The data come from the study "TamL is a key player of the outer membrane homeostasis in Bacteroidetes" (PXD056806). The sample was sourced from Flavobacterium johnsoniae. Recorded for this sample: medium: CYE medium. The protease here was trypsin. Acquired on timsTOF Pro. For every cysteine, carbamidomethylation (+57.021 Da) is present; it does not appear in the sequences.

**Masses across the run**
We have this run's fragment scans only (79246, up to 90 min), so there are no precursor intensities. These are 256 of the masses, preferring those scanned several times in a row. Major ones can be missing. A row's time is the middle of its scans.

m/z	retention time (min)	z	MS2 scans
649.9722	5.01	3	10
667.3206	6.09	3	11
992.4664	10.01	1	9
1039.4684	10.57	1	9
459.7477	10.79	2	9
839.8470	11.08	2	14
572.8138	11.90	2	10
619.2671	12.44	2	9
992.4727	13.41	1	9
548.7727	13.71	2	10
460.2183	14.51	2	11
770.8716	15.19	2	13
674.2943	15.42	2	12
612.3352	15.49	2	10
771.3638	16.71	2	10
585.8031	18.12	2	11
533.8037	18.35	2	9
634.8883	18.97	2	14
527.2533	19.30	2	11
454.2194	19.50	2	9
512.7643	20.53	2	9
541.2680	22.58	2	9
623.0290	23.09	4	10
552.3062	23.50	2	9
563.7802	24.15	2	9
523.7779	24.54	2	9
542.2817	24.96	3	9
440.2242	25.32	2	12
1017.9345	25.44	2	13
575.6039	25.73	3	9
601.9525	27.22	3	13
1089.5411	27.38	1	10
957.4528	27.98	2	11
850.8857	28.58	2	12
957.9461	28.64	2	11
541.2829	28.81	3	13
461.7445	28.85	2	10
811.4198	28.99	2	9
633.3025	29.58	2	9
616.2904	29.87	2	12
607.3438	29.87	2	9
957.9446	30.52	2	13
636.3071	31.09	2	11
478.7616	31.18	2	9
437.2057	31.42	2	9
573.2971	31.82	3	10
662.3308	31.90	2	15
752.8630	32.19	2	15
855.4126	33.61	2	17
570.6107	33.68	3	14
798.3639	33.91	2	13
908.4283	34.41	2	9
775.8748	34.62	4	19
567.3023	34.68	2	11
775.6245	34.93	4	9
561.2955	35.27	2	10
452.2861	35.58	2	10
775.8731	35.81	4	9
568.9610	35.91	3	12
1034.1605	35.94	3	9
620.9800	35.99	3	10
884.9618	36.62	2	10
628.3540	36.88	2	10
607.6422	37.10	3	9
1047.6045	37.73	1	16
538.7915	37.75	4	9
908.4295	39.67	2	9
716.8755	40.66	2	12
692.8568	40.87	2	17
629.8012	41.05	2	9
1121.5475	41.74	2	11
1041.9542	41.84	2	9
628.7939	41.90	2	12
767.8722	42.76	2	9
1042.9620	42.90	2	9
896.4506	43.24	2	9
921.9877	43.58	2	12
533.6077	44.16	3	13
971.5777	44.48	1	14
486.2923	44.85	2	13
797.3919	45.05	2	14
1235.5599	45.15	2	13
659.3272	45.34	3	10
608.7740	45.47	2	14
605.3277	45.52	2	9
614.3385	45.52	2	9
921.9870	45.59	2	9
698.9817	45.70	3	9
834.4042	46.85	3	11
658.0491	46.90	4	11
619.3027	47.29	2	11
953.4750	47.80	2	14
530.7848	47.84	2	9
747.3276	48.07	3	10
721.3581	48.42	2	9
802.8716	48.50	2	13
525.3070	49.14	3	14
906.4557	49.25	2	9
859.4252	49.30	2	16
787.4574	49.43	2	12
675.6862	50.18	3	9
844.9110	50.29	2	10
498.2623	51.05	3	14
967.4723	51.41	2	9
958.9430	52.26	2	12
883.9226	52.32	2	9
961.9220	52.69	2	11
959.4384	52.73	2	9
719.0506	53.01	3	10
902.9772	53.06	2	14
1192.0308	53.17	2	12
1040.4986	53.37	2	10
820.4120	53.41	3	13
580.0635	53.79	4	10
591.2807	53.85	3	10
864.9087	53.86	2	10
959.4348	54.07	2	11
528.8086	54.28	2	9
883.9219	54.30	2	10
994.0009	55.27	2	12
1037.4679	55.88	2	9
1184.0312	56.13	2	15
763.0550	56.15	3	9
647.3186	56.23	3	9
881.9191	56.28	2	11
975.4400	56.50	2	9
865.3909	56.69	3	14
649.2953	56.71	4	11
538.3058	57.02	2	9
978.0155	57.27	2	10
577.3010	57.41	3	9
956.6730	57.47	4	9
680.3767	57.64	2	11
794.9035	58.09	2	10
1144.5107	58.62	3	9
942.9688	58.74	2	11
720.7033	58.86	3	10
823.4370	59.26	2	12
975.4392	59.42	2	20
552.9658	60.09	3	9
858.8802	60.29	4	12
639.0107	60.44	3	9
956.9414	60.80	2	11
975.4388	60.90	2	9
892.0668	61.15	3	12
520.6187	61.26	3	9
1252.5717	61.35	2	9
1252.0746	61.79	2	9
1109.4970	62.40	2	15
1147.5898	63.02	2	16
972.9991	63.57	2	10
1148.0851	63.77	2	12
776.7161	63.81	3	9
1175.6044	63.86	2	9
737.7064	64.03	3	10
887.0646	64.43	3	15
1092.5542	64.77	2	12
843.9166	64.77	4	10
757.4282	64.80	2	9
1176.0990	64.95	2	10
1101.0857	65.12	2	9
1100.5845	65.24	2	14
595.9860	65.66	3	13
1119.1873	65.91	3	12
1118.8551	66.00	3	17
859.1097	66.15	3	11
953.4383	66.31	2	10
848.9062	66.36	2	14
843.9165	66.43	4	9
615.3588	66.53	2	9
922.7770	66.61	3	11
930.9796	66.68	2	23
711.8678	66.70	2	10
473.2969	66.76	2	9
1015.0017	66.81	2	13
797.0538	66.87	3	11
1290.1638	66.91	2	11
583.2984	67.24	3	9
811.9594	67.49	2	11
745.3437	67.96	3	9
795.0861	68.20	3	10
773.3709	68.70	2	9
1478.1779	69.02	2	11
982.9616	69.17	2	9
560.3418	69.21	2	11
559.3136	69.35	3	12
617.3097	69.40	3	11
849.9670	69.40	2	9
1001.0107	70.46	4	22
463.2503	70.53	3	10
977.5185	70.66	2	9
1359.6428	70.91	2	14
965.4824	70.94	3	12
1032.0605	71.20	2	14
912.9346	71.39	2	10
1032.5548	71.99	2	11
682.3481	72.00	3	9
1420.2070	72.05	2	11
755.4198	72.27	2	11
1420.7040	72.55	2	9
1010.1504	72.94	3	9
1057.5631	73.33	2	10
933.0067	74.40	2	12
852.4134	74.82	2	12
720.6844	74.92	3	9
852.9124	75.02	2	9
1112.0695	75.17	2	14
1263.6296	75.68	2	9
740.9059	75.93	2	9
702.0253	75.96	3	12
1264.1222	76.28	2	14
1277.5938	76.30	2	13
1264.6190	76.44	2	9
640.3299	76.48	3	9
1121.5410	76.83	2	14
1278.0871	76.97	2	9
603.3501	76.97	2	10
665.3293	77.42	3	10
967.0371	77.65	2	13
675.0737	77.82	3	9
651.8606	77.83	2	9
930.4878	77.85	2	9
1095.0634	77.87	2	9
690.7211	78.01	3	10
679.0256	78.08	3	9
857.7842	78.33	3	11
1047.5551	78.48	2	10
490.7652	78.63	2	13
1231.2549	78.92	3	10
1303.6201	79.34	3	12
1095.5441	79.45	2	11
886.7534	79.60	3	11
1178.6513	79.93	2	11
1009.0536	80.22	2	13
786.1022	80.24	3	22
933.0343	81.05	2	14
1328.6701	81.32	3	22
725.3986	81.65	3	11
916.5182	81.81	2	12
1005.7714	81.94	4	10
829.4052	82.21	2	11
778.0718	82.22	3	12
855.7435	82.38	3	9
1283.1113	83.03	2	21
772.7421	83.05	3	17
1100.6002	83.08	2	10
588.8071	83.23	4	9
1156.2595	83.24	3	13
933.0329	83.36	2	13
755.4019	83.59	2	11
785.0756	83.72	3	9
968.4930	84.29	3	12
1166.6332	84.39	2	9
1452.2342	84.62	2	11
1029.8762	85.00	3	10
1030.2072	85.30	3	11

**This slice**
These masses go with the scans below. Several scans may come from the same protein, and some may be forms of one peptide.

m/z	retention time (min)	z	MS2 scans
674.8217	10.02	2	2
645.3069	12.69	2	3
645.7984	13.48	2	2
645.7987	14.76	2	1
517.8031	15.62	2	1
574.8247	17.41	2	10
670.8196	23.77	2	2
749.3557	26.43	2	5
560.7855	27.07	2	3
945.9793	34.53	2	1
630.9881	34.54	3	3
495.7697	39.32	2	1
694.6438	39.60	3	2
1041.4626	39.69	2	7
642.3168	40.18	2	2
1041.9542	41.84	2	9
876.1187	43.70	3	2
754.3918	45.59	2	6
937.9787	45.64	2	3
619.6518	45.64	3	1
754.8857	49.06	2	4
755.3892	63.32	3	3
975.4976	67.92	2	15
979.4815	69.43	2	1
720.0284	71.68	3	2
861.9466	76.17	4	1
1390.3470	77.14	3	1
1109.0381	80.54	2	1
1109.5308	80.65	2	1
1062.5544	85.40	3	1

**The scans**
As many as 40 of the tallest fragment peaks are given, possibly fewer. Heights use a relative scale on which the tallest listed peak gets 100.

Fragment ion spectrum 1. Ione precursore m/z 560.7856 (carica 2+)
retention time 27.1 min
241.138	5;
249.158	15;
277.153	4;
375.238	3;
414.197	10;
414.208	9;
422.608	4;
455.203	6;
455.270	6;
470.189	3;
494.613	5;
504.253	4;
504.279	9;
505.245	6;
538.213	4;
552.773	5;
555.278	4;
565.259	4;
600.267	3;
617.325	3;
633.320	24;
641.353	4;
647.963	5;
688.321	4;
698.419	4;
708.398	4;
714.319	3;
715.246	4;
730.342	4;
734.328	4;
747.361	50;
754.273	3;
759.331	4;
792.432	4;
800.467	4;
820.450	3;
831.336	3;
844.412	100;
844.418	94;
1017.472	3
Putative peptide: LYPNEEISR, probability 99%
Fragment assignments:
249.158,a2+
277.153,b2+
375.238,y3+
414.197,y7-NH3++
470.189,int. PNEE
504.253,y8++
504.279,y4+
600.267,b5-NH3+
633.320,y5+
730.342,y6-NH3+
747.361,y6+
844.418,y7+

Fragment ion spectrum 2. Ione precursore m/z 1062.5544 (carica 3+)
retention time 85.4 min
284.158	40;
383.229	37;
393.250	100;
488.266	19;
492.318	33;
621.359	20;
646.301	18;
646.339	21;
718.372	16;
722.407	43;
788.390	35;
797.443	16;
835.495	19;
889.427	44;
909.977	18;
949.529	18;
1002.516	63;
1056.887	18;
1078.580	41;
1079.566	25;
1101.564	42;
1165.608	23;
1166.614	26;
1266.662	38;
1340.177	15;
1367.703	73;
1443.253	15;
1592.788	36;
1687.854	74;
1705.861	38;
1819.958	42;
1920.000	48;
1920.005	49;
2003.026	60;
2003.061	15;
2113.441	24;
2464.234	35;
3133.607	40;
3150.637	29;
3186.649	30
Putative peptide: SITVSSANEIVENFTLITTSENLTEVFVK, probability 99%
Fragment assignments:
284.158,b3-H2O+
383.229,b4-H2O+
393.250,y3+
488.266,b5+
492.318,y4+
621.359,y5+
646.339,b7+
722.407,y6+
797.443,y14++
835.495,y7+
889.427,b9+
949.529,y8+
1002.516,b10+
1056.887,precursor-NH3+++
1078.580,y9+
1101.564,b11+
1165.608,y10+
1166.614,y10+ isotope
1266.662,y11+
1367.703,y12+
1592.788,b15+
1687.854,b16-H2O+
1705.861,b16+
1920.000,b18+
2003.026,b19-H2O+
2464.234,b23+

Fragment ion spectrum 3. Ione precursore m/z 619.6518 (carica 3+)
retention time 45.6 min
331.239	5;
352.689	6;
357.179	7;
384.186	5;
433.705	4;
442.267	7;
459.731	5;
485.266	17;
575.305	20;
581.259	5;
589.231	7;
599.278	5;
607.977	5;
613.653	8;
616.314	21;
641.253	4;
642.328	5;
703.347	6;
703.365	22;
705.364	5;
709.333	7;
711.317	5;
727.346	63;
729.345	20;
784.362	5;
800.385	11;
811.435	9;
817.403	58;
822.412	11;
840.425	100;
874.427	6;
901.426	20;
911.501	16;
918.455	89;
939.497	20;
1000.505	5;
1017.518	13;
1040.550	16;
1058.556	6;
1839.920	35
Putative peptide: ELMKD[Dehydrated]QLVTNQDEALK, probability 45%; or E[Dehydrated]LMKDQLVTNQDEALK, probability 40%; or something unlisted, probability 15%
Fragment assignments under the best match:
331.239,y3+
442.267,y4-H2O+
459.731,y8++
575.305,y5+
599.278,b5+
613.653,precursor-H2O+++
703.365,y6+
709.333,b6-H2O+
727.346,b6+
800.385,y7-NH3+
817.403,y7+
822.412,b7-H2O+
840.425,b7+
901.426,y8-NH3+
911.501,a8+
918.455,y8+
939.497,b8+
1000.505,y9-NH3+
1017.518,y9+
1040.550,b9+

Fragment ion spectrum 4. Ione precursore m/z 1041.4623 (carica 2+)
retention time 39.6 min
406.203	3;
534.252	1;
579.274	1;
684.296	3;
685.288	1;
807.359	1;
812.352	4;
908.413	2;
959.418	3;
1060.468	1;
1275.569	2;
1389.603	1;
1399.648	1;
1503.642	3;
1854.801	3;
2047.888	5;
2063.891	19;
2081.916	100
Putative peptide: LNTSYNNTNTFQDYGSSR, probability 99%
Fragment assignments:
406.203,y4+
579.274,b5+
684.296,y6+
807.359,b7+
812.352,y7+
908.413,b8+
959.418,y8+
1060.468,y9+
1275.569,y11+
1389.603,y12+
1503.642,y13+
1854.801,y16+
2081.916,precursor+

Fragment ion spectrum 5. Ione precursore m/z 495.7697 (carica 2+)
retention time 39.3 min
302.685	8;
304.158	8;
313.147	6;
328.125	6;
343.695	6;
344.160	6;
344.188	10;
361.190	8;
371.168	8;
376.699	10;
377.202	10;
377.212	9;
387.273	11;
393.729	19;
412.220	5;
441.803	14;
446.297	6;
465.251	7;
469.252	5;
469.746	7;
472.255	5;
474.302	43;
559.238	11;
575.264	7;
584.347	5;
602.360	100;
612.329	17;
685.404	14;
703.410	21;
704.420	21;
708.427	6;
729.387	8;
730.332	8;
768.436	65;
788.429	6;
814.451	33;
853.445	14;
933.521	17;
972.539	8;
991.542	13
Putative peptide: GFT[Dehydrated]TQSLVR, probability 65%; or GFTT[Dehydrated]QSLVR, probability 25%
Fragment assignments under the best match:
343.695,y6-NH3++
371.168,b4-H2O+
387.273,y3+
393.729,y7++
474.302,y4+
584.347,y5-H2O+
602.360,y5+
685.404,y6-H2O+
703.410,y6+
768.436,y7-H2O+
933.521,y8+

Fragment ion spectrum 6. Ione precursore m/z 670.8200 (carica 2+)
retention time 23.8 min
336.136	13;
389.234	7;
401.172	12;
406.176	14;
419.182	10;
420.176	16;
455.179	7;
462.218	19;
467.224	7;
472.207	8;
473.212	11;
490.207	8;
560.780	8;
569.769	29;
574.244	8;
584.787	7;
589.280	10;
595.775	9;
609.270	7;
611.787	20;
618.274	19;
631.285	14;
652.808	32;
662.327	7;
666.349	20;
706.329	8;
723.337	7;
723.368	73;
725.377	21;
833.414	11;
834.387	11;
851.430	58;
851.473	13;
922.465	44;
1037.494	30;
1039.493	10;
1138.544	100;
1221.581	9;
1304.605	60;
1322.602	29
Putative peptide: TTTDAQGNYEIK, probability 99%
Fragment assignments:
389.234,y3+
401.172,b4-H2O+
419.182,b4+
462.218,a5+
472.207,b5-H2O+
490.207,b5+
569.769,y10++
611.787,y11-NH3++
618.274,b6+
666.349,y5+
706.329,y6-NH3+
723.368,y6+
833.414,y7-H2O+
834.387,y7-NH3+
851.430,y7+
922.465,y8+
1037.494,y9+
1138.544,y10+
1221.581,y11-H2O+

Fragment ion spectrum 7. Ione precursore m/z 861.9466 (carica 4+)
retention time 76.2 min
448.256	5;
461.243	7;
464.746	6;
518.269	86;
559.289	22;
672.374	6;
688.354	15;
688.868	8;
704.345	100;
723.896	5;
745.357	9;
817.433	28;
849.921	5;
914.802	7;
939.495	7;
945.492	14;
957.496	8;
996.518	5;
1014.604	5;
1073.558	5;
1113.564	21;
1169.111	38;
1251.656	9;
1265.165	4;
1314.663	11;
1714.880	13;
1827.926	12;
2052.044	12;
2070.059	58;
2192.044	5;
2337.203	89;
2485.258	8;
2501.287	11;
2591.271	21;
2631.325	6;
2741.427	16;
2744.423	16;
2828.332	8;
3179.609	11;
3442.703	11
Putative peptide: ELMKDQLVTNQDEALKNVPGLYQLWGATNR, probability 90%
Fragment assignments:
461.243,y4+
518.269,y5+
559.289,int. PGLYQ
672.374,int. PGLYQL
688.354,y12++
704.345,y6+
745.357,b6+
817.433,y7+
939.495,b8-H2O+
945.492,y8+
957.496,b8+
1169.111,b21++
1314.663,b23++
2052.044,b18-H2O+
2070.059,b18+
2337.203,b21+
2741.427,b24+

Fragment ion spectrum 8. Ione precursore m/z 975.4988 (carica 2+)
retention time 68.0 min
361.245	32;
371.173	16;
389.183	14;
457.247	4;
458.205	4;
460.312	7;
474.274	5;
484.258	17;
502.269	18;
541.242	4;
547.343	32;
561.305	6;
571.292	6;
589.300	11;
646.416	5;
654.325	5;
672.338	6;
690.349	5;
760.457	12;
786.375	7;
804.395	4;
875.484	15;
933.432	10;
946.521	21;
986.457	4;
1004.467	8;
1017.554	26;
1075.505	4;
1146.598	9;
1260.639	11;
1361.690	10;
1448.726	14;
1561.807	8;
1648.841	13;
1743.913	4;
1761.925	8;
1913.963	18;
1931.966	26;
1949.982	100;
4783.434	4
Putative peptide: GMISLSTNEAADNVSVTLK, probability 99%
Fragment assignments:
361.245,y3+
371.173,b4-H2O+
389.183,b4+
460.312,y4+
474.274,a5+
484.258,b5-H2O+
502.269,b5+
547.343,y5+
561.305,a6+
571.292,b6-H2O+
589.300,b6+
646.416,y6+
672.338,b7-H2O+
690.349,b7+
760.457,y7+
786.375,b8-H2O+
804.395,b8+
875.484,y8+
933.432,b9+
946.521,y9+
986.457,b10-H2O+
1004.467,b10+
1017.554,y10+
1075.505,b11+
1146.598,y11+
1260.639,y12+
1361.690,y13+
1448.726,y14+
1561.807,y15+
1648.841,y16+
1743.913,y17-H2O+
1761.925,y17+
1949.982,precursor+

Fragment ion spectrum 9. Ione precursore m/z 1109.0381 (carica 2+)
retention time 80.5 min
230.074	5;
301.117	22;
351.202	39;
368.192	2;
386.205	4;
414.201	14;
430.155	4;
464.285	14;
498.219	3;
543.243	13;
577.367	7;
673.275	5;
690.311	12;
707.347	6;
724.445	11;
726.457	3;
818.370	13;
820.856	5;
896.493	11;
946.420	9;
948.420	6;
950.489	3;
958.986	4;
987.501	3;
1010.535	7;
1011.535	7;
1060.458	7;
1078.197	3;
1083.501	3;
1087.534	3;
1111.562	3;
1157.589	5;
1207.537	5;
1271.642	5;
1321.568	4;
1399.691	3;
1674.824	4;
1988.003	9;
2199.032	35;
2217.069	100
Putative peptide: DNAIEFQQNFNGDFLLFGK, probability 99%
Fragment assignments:
230.074,b2+
301.117,b3+
351.202,y3+
386.205,a4+
414.201,b4+
464.285,y4+
543.243,b5+
577.367,y5+
673.275,b6-NH3+
690.311,b6+
724.445,y6+
818.370,b7+
896.493,y8+
946.420,b8+
958.986,y16++
1010.535,y9+
1011.535,y9+ isotope
1060.458,b9+
1157.589,y10+
1207.537,b10+
1271.642,y11+
1321.568,b11+
1399.691,y12+
1674.824,y14+
1988.003,y17+
2217.069,precursor+

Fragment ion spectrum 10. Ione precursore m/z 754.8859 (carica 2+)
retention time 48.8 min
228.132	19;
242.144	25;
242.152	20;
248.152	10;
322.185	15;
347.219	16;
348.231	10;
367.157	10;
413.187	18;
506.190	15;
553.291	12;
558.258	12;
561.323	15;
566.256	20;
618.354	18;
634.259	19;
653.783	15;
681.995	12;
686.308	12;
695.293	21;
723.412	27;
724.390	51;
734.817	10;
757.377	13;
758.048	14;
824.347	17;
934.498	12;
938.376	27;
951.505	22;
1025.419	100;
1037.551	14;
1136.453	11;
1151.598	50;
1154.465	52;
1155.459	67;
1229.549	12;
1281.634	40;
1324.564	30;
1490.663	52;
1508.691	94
Putative peptide: NLENSQVYN[Deamidated]VVTK, probability 65%; or something unlisted, probability 35%
Fragment assignments:
228.132,b2+
558.258,b5+
561.323,y5+
686.308,b6+
724.390,y6+
934.498,y8-NH3+
951.505,y8+
1281.634,y11+

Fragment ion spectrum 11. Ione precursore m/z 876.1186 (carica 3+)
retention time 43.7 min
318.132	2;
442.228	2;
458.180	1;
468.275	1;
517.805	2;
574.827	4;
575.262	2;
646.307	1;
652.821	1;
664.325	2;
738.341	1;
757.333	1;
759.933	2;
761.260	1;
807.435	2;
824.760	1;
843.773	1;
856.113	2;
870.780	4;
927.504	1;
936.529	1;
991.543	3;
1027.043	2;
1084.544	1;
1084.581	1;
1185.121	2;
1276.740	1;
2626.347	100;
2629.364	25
Putative peptide: VGTTTDAQGNYEIKNVKPGTYTIR, probability 90%
Fragment assignments:
442.228,b5-H2O+
468.275,y8++
517.805,y9++
574.827,y10++
575.262,b6+
646.307,b7+
757.333,b8-NH3+
759.933,y13++
807.435,y7+
1185.121,y21++
1276.740,y11+
2626.347,precursor+

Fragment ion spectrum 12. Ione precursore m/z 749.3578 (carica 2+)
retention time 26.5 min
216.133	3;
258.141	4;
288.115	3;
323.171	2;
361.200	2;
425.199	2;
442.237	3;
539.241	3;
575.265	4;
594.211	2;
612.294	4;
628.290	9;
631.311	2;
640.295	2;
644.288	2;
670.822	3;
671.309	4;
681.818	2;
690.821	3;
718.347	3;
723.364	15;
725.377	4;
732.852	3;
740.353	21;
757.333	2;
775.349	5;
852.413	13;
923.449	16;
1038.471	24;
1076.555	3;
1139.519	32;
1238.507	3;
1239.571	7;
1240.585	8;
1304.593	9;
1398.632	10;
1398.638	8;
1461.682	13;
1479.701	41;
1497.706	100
Putative peptide: VGTTTDAQ[Deamidated]GNYEIK, probability 99%
Fragment assignments:
258.141,b3+
442.237,b5-H2O+
575.265,b6+
628.290,b7-H2O+
671.309,y12++
690.821,y13-H2O++
723.364,y6+
740.353,precursor-H2O++
757.333,b8-H2O+
775.349,b8+
852.413,y7+
923.449,y8+
1038.471,y9+
1139.519,y10+
1238.507,b12+
1240.585,y11+
1398.638,y13+
1497.706,precursor+

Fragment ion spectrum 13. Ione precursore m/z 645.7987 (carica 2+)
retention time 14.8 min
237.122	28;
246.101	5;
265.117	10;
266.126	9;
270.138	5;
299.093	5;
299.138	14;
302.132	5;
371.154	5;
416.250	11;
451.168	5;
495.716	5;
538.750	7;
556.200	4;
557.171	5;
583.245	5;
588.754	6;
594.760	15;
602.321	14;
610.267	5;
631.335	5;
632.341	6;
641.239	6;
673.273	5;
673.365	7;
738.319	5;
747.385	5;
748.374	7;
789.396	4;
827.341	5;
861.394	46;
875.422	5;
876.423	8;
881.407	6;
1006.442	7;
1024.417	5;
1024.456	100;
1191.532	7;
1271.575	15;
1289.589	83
Putative peptide: VN[Deamidated]SNSDAANLER, probability 85%; or something unlisted, probability 15%
Fragment assignments:
302.132,b3+
538.750,y10++
602.321,y5+
673.365,y6+
875.422,y8+
1191.532,y11+

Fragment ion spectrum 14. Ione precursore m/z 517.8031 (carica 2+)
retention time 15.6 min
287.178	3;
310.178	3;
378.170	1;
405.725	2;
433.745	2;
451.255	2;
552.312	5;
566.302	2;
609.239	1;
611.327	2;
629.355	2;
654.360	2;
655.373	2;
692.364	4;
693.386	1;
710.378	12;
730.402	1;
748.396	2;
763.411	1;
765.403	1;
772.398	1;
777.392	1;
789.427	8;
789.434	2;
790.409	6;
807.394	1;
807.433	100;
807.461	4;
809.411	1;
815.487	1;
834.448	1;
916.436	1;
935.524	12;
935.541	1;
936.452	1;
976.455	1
Putative peptide: VKPGTYTIR, probability 99%
Fragment assignments:
552.312,y4+
692.364,y6-H2O+
710.378,y6+
789.427,y7-H2O+
790.409,y7-NH3+
807.433,y7+
935.524,y8+

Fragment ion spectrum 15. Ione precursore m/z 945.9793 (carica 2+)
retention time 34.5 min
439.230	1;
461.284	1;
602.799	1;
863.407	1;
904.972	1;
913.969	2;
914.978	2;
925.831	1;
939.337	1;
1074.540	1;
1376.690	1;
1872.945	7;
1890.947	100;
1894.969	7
Putative peptide: ELM[Oxidation]KDQLVTNQDEALK, probability 60%; or something unlisted, probability 40%
Fragment assignments:
1074.540,b9+
1890.947,precursor+

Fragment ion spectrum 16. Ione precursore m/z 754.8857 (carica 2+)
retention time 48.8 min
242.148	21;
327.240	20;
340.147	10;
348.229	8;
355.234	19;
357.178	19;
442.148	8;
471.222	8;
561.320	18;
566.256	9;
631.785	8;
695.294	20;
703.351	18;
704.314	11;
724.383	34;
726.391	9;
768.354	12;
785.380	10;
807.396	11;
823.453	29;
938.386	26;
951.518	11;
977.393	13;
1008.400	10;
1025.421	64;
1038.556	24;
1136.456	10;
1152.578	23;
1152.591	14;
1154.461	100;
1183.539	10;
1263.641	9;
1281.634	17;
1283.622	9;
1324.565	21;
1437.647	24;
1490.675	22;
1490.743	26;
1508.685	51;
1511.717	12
Putative peptide: NLENSQVYN[Deamidated]VVTK, probability 90%
Fragment assignments:
340.147,b3-NH3+
357.178,b3+
471.222,b4+
561.320,y5+
724.383,y6+
768.354,b7-NH3+
785.380,b7+
823.453,y7+
951.518,y8+
1038.556,y9+
1152.591,y10+
1263.641,y11-H2O+
1281.634,y11+

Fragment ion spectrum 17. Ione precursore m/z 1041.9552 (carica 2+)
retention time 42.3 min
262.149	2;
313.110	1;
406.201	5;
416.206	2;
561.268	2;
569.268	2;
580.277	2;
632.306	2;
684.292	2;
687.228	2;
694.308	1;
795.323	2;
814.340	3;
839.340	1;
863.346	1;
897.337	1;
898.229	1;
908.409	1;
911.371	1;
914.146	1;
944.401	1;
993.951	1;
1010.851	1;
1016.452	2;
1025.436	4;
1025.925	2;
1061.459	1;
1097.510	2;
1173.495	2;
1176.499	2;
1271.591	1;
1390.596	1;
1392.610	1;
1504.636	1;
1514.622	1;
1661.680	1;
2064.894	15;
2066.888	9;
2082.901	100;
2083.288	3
Relative to scan 4, this peptide measures about 0.99 Da heavier. Shared peaks include that scan's b8+, y4+ and y6+. Shifted by that mass: scan 4's y9+ to 1061.459, y12+ to 1390.596, y13+ to 1504.636.
Putative peptide: LNTSYNNTNTFQ[Deamidated]DYGSSR, probability 70%; or LNTSYNNTN[Deamidated]TFQDYGSSR, probability 10%; or something unlisted, probability 20%
Fragment assignments under the best match:
262.149,y2+
406.201,y4+
416.206,b4+
561.268,b5-H2O+
569.268,y5+
684.292,y6+
795.323,y7-H2O+
908.409,b8+
1061.459,y9+
1390.596,y12+
1504.636,y13+
1514.622,b13+
2082.901,precursor+

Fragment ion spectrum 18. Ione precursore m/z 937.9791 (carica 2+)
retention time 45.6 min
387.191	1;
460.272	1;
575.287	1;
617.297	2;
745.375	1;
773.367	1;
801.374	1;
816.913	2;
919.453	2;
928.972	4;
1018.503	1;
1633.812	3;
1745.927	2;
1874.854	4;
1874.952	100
Putative peptide: ELMKDQLVTNQDEALK, probability 90%
Fragment assignments:
460.272,y4+
617.297,b5+
816.913,y14++
928.972,precursor-H2O++
1745.927,y15+
1874.952,precursor+

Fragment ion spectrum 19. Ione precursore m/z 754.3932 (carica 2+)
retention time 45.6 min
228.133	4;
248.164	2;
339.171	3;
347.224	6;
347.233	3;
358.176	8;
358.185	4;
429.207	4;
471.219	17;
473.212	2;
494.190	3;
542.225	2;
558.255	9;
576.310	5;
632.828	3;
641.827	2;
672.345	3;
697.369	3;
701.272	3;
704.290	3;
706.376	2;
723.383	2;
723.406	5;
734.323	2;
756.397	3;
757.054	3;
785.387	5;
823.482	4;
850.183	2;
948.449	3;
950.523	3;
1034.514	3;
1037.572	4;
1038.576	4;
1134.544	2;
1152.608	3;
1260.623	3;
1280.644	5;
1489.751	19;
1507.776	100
Relative to scan 16, this peptide measures about 0.99 Da lighter. Recurring here: that scan's b4+ and b7+. Shifted by that mass: scan 16's y6+ to 723.406, y8+ to 950.523, y9+ to 1037.572, y11+ to 1280.644.
Putative peptide: NLENSQVYNVVTK, probability 99%
Fragment assignments:
228.133,b2+
248.164,y2+
339.171,b3-H2O+
347.233,y3+
471.219,b4+
558.255,b5+
576.310,y10++
697.369,y12++
706.376,y6-NH3+
723.406,y6+
785.387,b7+
948.449,b8+
950.523,y8+
1037.572,y9+
1038.576,y9+ isotope
1260.623,b11+
1280.644,y11+
1507.776,precursor+

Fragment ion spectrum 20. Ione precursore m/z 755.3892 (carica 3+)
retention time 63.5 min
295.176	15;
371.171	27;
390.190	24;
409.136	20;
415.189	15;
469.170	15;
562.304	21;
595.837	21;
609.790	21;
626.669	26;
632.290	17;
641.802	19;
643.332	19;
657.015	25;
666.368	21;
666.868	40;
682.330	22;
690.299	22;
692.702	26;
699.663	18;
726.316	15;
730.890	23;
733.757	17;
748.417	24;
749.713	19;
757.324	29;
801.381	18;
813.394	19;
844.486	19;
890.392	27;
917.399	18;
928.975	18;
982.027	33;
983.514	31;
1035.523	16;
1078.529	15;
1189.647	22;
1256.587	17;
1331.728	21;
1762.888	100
Compared with scan 8, the neutral mass is about 314.16 Da heavier. Shifted by that mass: scan 8's y8+ to 1189.647 (y11+ here), y10+ to 1331.728 (y13+ here), y14+ to 1762.888 (y17+ here).
Putative peptide: GMISLSTNEAADNVSVTLKGTR, probability 60%; or something unlisted, probability 40%
Fragment assignments:
371.171,b4-H2O+
666.368,y13++
692.702,y20+++
730.890,y14++
749.713,precursor-NH3+++
844.486,y8-NH3+
1189.647,y11+
1331.728,y13+
1762.888,y17+

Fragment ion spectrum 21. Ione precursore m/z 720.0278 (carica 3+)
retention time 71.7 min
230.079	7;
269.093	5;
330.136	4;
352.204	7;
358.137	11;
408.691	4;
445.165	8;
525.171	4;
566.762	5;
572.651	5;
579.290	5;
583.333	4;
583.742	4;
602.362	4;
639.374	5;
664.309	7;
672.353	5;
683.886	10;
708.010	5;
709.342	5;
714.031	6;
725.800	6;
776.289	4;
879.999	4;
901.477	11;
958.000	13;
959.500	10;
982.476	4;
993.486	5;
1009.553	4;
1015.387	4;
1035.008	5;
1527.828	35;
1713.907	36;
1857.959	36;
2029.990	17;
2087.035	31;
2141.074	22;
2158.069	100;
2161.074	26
Putative peptide: AGDGGSWYSLRGFTTQSLVR, probability 99%
Fragment assignments:
230.079,int. GDG
352.204,y6++
358.137,b5+
445.165,b6+
566.762,b11-H2O++
602.362,y5+
639.374,y11++
714.031,precursor-H2O+++
776.289,b8-H2O+
958.000,y17++
1035.008,y19-H2O++
1527.828,y13+
1713.907,y14+
1857.959,y16+
2029.990,y18+
2087.035,y19+
2158.069,precursor+

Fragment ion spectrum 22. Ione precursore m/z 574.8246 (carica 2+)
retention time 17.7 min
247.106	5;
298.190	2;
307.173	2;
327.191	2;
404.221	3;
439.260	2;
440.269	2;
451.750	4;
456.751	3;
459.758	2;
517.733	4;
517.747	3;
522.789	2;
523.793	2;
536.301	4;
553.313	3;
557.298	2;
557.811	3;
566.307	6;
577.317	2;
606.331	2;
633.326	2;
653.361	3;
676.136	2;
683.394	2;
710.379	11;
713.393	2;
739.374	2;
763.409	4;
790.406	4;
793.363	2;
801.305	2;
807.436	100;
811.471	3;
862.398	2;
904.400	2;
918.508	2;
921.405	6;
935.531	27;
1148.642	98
Relative to scan 14, the neutral mass is about 114.04 Da heavier. The peaks in common include scan 14's y6+, y7+ and y8+.
Putative peptide: NVKPGTYTIR, probability 90%
Fragment assignments:
404.221,y7++
459.758,y8-NH3++
566.307,precursor-NH3++
633.326,int. PGTYTI
653.361,y5+
710.379,y6+
790.406,y7-NH3+
807.436,y7+
918.508,y8-NH3+
935.531,y8+
1148.642,precursor+

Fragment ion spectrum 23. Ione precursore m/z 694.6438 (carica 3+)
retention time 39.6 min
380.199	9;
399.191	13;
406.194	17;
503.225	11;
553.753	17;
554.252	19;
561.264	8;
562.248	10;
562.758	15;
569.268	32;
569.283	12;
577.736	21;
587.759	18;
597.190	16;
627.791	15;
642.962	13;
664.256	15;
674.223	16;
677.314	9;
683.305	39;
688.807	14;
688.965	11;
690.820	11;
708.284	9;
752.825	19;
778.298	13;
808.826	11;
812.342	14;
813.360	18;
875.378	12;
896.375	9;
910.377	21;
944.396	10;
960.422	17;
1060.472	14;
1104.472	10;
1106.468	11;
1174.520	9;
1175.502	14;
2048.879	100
Putative peptide: LNTSYNNTNTFQDYGSSR, probability 60%; or something unlisted, probability 40%
Fragment assignments:
399.191,b4-NH3+
561.264,b5-H2O+
562.248,b5-NH3+
569.268,y5+
587.759,y10++
688.965,precursor-NH3+++
812.342,y7+
1060.472,y9+
1106.468,b10-NH3+
1174.520,y10+

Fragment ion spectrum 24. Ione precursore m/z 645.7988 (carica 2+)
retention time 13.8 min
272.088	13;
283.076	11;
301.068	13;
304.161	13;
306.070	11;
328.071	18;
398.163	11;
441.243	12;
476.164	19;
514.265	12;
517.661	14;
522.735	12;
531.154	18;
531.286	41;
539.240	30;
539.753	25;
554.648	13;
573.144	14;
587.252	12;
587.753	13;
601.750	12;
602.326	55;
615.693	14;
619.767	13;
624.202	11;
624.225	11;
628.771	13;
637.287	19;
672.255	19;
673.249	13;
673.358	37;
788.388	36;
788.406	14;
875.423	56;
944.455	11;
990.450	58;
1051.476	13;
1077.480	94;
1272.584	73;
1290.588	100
The same precursor as scan 13. A modification may sit on another residue here, which would move the fragments between the two sites. Shared peaks include scan 13's y5+, y6+ and y8+.
Putative peptide: VNSN[Deamidated]SDAANLER, probability 99%
Fragment assignments:
304.161,y2+
398.163,b4-H2O+
514.265,y4-NH3+
531.286,y4+
539.240,y10++
587.252,y11-H2O++
587.753,y11-NH3++
602.326,y5+
637.287,precursor-NH3++
672.255,b7-NH3+
673.358,y6+
788.388,y7+
875.423,y8+
990.450,y9+
1077.480,y10+
1290.588,precursor+

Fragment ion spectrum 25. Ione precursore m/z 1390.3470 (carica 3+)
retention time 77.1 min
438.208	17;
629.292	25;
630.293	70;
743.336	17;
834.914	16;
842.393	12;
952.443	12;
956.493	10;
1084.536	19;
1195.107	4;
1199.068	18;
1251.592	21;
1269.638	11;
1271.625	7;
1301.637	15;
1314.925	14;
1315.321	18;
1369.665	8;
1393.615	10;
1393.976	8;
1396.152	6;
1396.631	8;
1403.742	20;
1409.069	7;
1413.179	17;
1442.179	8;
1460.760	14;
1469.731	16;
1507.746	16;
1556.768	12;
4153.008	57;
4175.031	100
Putative peptide: LLPNGEFDKIGYTGTTAAYNNFNPTTVNAELVNGFDYK, probability 60%; or something unlisted, probability 40%
Fragment assignments:
629.292,y5+
743.336,y6+
842.393,y7+
1084.536,y9+
1251.592,b23++
1442.179,b27-NH3++
1469.731,y13+
1507.746,b28++

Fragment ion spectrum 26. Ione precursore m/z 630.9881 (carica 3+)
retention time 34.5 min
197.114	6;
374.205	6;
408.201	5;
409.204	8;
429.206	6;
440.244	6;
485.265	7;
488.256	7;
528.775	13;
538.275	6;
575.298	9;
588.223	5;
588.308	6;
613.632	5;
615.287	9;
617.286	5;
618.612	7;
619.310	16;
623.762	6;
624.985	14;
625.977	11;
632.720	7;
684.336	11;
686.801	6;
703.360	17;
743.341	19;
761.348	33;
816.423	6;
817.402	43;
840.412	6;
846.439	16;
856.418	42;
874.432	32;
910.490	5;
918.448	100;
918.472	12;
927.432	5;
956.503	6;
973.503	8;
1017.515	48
Putative peptide: ELM[Oxidation]KDQLVTNQDEALK, probability 90%
Fragment assignments:
409.204,y7++
429.206,b7-NH3++
528.775,b9-H2O++
575.298,y5+
624.985,precursor-H2O+++
703.360,y6+
743.341,b6-H2O+
761.348,b6+
817.402,y7+
846.439,a7+
856.418,b7-H2O+
874.432,b7+
918.448,y8+
973.503,b8+
1017.515,y9+

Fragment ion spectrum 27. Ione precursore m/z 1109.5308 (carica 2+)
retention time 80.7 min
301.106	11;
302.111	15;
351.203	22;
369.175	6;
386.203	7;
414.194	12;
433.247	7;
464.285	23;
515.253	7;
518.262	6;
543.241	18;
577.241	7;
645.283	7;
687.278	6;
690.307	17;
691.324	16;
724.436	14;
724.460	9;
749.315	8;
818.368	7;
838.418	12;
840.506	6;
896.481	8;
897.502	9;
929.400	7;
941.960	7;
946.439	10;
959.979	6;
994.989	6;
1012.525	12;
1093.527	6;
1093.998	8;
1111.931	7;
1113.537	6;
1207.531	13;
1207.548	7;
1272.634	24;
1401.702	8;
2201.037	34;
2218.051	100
Relative to scan 9, the neutral mass is about 0.99 Da heavier. The peaks in common include that scan's b6+, b7+, b8+, b10+, y3+, y4+, y6+ and y8+. Shifted by that mass: scan 9's y11+ to 1272.634.
Putative peptide: DNAIEFQQNFN[Deamidated]GDFLLFGK, probability 95%
Fragment assignments:
351.203,y3+
386.203,a4+
414.194,b4+
464.285,y4+
518.262,int. IEFQ
543.241,b5+
690.307,b6+
724.436,y6+
818.368,b7+
838.418,y14++
896.481,y8+
929.400,b8-NH3+
946.439,b8+
994.989,y17++
1207.531,b10+
1272.634,y11+
2218.051,precursor+

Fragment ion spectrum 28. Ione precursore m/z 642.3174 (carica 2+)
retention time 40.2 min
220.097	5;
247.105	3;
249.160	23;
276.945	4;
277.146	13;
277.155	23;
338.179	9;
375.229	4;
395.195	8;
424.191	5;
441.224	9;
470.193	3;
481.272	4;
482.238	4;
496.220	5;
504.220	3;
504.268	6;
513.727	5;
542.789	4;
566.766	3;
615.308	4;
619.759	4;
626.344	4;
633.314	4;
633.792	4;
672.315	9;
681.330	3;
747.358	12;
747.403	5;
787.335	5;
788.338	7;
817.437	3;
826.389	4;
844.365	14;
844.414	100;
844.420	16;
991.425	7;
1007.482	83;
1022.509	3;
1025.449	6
Compared with scan 1, this peptide measures about 163.06 Da heavier. The peaks in common include that scan's y3+, y5+, y6+ and y7+.
Putative peptide: YLYPNEEISR, probability 99%
Fragment assignments:
249.160,a2+
277.155,b2+
375.229,y3+
615.308,y5-H2O+
633.314,y5+
633.792,precursor-NH3++
747.358,y6+
826.389,y7-H2O+
844.414,y7+
1007.482,y8+

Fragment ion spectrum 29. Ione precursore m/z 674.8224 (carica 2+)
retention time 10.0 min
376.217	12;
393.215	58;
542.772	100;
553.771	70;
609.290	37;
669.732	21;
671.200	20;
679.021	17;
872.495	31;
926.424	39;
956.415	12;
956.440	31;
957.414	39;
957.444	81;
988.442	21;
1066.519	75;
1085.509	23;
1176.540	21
Putative peptide: YTKSESEYVSR, probability 90%
Fragment assignments:
393.215,b3+
542.772,y9++
609.290,b5+
956.440,y8+
988.442,b8+
1066.519,y9-H2O+

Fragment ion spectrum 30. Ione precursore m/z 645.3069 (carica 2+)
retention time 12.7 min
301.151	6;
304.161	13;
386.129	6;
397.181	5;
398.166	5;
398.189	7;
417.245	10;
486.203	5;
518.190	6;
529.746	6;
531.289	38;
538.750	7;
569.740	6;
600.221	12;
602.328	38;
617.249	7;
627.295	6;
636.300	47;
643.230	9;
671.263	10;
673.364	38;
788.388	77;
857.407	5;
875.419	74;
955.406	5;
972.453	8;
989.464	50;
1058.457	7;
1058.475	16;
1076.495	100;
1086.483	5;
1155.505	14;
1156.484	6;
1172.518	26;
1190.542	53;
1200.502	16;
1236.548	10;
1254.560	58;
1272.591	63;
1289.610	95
Against scan 13, the neutral mass is about 0.98 Da lighter. Recurring here: scan 13's y5+, y6+, y8+ and y10++. Moved by the same mass: scan 13's b3+ to 301.151, y11+ to 1190.542.
Putative peptide: VNSNSDAANLER, probability 99%
Fragment assignments:
301.151,b3+
304.161,y2+
397.181,b4-H2O+
398.166,b4-NH3+
417.245,y3+
529.746,y10-H2O++
531.289,y4+
538.750,y10++
600.221,b6-NH3+
602.328,y5+
617.249,b6+
636.300,precursor-H2O++
671.263,b7-NH3+
673.364,y6+
788.388,y7+
857.407,y8-H2O+
875.419,y8+
989.464,y9+
1058.475,y10-H2O+
1076.495,y10+
1172.518,y11-H2O+
1190.542,y11+
1289.610,precursor+

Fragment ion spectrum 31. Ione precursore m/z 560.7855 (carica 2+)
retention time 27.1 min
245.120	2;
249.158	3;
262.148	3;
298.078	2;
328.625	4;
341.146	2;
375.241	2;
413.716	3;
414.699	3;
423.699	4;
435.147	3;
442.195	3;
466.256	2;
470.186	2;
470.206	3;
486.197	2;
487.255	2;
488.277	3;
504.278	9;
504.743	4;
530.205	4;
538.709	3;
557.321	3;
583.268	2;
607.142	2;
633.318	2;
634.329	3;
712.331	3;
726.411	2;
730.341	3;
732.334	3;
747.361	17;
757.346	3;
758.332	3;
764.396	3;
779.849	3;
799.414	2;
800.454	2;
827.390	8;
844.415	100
Same precursor as scan 1 and at about the same time. Shared peaks include scan 1's y4+, y5+, y6+ and y7+.
Putative peptide: LYPNEEISR, probability 99%
Fragment assignments:
245.120,y2-NH3+
249.158,a2+
262.148,y2+
341.146,int. PNE
470.186,int. PNEE
487.255,y4-NH3+
504.278,y4+
583.268,int. PNEEI
633.318,y5+
730.341,y6-NH3+
747.361,y6+
827.390,y7-NH3+
844.415,y7+

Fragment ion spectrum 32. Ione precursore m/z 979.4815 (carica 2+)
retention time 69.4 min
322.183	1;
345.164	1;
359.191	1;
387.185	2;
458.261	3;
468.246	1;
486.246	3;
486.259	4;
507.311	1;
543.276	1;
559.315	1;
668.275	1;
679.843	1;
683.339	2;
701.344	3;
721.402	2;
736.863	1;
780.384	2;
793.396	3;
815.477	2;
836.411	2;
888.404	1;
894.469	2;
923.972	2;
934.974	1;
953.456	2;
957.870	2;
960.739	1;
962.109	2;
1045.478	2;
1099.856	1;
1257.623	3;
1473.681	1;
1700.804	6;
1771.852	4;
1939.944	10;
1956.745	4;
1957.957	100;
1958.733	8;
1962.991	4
Putative peptide: none found

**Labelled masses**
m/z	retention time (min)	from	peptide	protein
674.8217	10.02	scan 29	YTKSESEYVSR	TonB-dependent siderophore receptor (A5FC34)
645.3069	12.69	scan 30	VNSNSDAANLER	TonB-dependent siderophore receptor (A5FC34)
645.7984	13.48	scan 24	VNSN[Deamidated]SDAANLER	TonB-dependent siderophore receptor (A5FC34)
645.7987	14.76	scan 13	VN[Deamidated]SNSDAANLER	TonB-dependent siderophore receptor (A5FC34)
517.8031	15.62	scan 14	VKPGTYTIR	TonB-dependent siderophore receptor (A5FC34)
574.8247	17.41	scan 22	NVKPGTYTIR	TonB-dependent siderophore receptor (A5FC34)
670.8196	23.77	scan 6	TTTDAQGNYEIK	TonB-dependent siderophore receptor (A5FC34)
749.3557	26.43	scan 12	VGTTTDAQ[Deamidated]GNYEIK	TonB-dependent siderophore receptor (A5FC34)
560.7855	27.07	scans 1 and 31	LYPNEEISR	TonB-dependent siderophore receptor (A5FC34)
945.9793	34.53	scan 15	ELM[Oxidation]KDQLVTNQDEALK (uncertain)	TonB-dependent siderophore receptor (A5FC34), if the peptide is right
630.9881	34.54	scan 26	ELM[Oxidation]KDQLVTNQDEALK	TonB-dependent siderophore receptor (A5FC34)
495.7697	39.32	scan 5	GFT[Dehydrated]TQSLVR (site uncertain)	TonB-dependent siderophore receptor (A5FC34)
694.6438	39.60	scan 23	LNTSYNNTNTFQDYGSSR (uncertain)	TonB-dependent siderophore receptor (A5FC34), if the peptide is right
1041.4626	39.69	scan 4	LNTSYNNTNTFQDYGSSR	TonB-dependent siderophore receptor (A5FC34)
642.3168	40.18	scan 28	YLYPNEEISR	TonB-dependent siderophore receptor (A5FC34)
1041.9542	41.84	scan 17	LNTSYNNTNTFQ[Deamidated]DYGSSR (uncertain)	TonB-dependent siderophore receptor (A5FC34), if the peptide is right
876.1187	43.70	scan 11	VGTTTDAQGNYEIKNVKPGTYTIR	TonB-dependent siderophore receptor (A5FC34)
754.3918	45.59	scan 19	NLENSQVYNVVTK	TonB-dependent siderophore receptor (A5FC34)
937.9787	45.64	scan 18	ELMKDQLVTNQDEALK	TonB-dependent siderophore receptor (A5FC34)
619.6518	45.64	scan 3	ELMKD[Dehydrated]QLVTNQDEALK (site uncertain)	TonB-dependent siderophore receptor (A5FC34)
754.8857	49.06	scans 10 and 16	NLENSQVYN[Deamidated]VVTK	TonB-dependent siderophore receptor (A5FC34)
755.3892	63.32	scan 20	GMISLSTNEAADNVSVTLKGTR (uncertain)	TonB-dependent siderophore receptor (A5FC34), if the peptide is right
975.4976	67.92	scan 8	GMISLSTNEAADNVSVTLK	TonB-dependent siderophore receptor (A5FC34)
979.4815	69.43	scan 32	unknown	-
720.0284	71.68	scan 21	AGDGGSWYSLRGFTTQSLVR	TonB-dependent siderophore receptor (A5FC34)
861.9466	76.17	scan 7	ELMKDQLVTNQDEALKNVPGLYQLWGATNR	TonB-dependent siderophore receptor (A5FC34)
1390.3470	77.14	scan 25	LLPNGEFDKIGYTGTTAAYNNFNPTTVNAELVNGFDYK (uncertain)	TonB-dependent siderophore receptor (A5FC34), if the peptide is right
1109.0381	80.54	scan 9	DNAIEFQQNFNGDFLLFGK	TonB-dependent siderophore receptor (A5FC34)
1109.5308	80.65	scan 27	DNAIEFQQNFN[Deamidated]GDFLLFGK	TonB-dependent siderophore receptor (A5FC34)
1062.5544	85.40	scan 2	SITVSSANEIVENFTLITTSENLTEVFVK	TonB-dependent siderophore receptor (A5FC34)

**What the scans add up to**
- Scans 1, 2, 3, 4, 5, 6, 7, 8, 9, 11, 12, 13, 14, 16, 18, 19, 21, 22, 24, 26, 27, 28, 29, 30 and 31: 18 peptides of TonB-dependent siderophore receptor (Fjoh_4221, A5FC34). These scans cover residues 31-49, 53-76, 88-116, 122-132, 137-199, 206-217, 285-302, 411-420 and 429-447 of its 795 residues. Scans 10, 15, 17, 20, 23 and 25 may belong here too.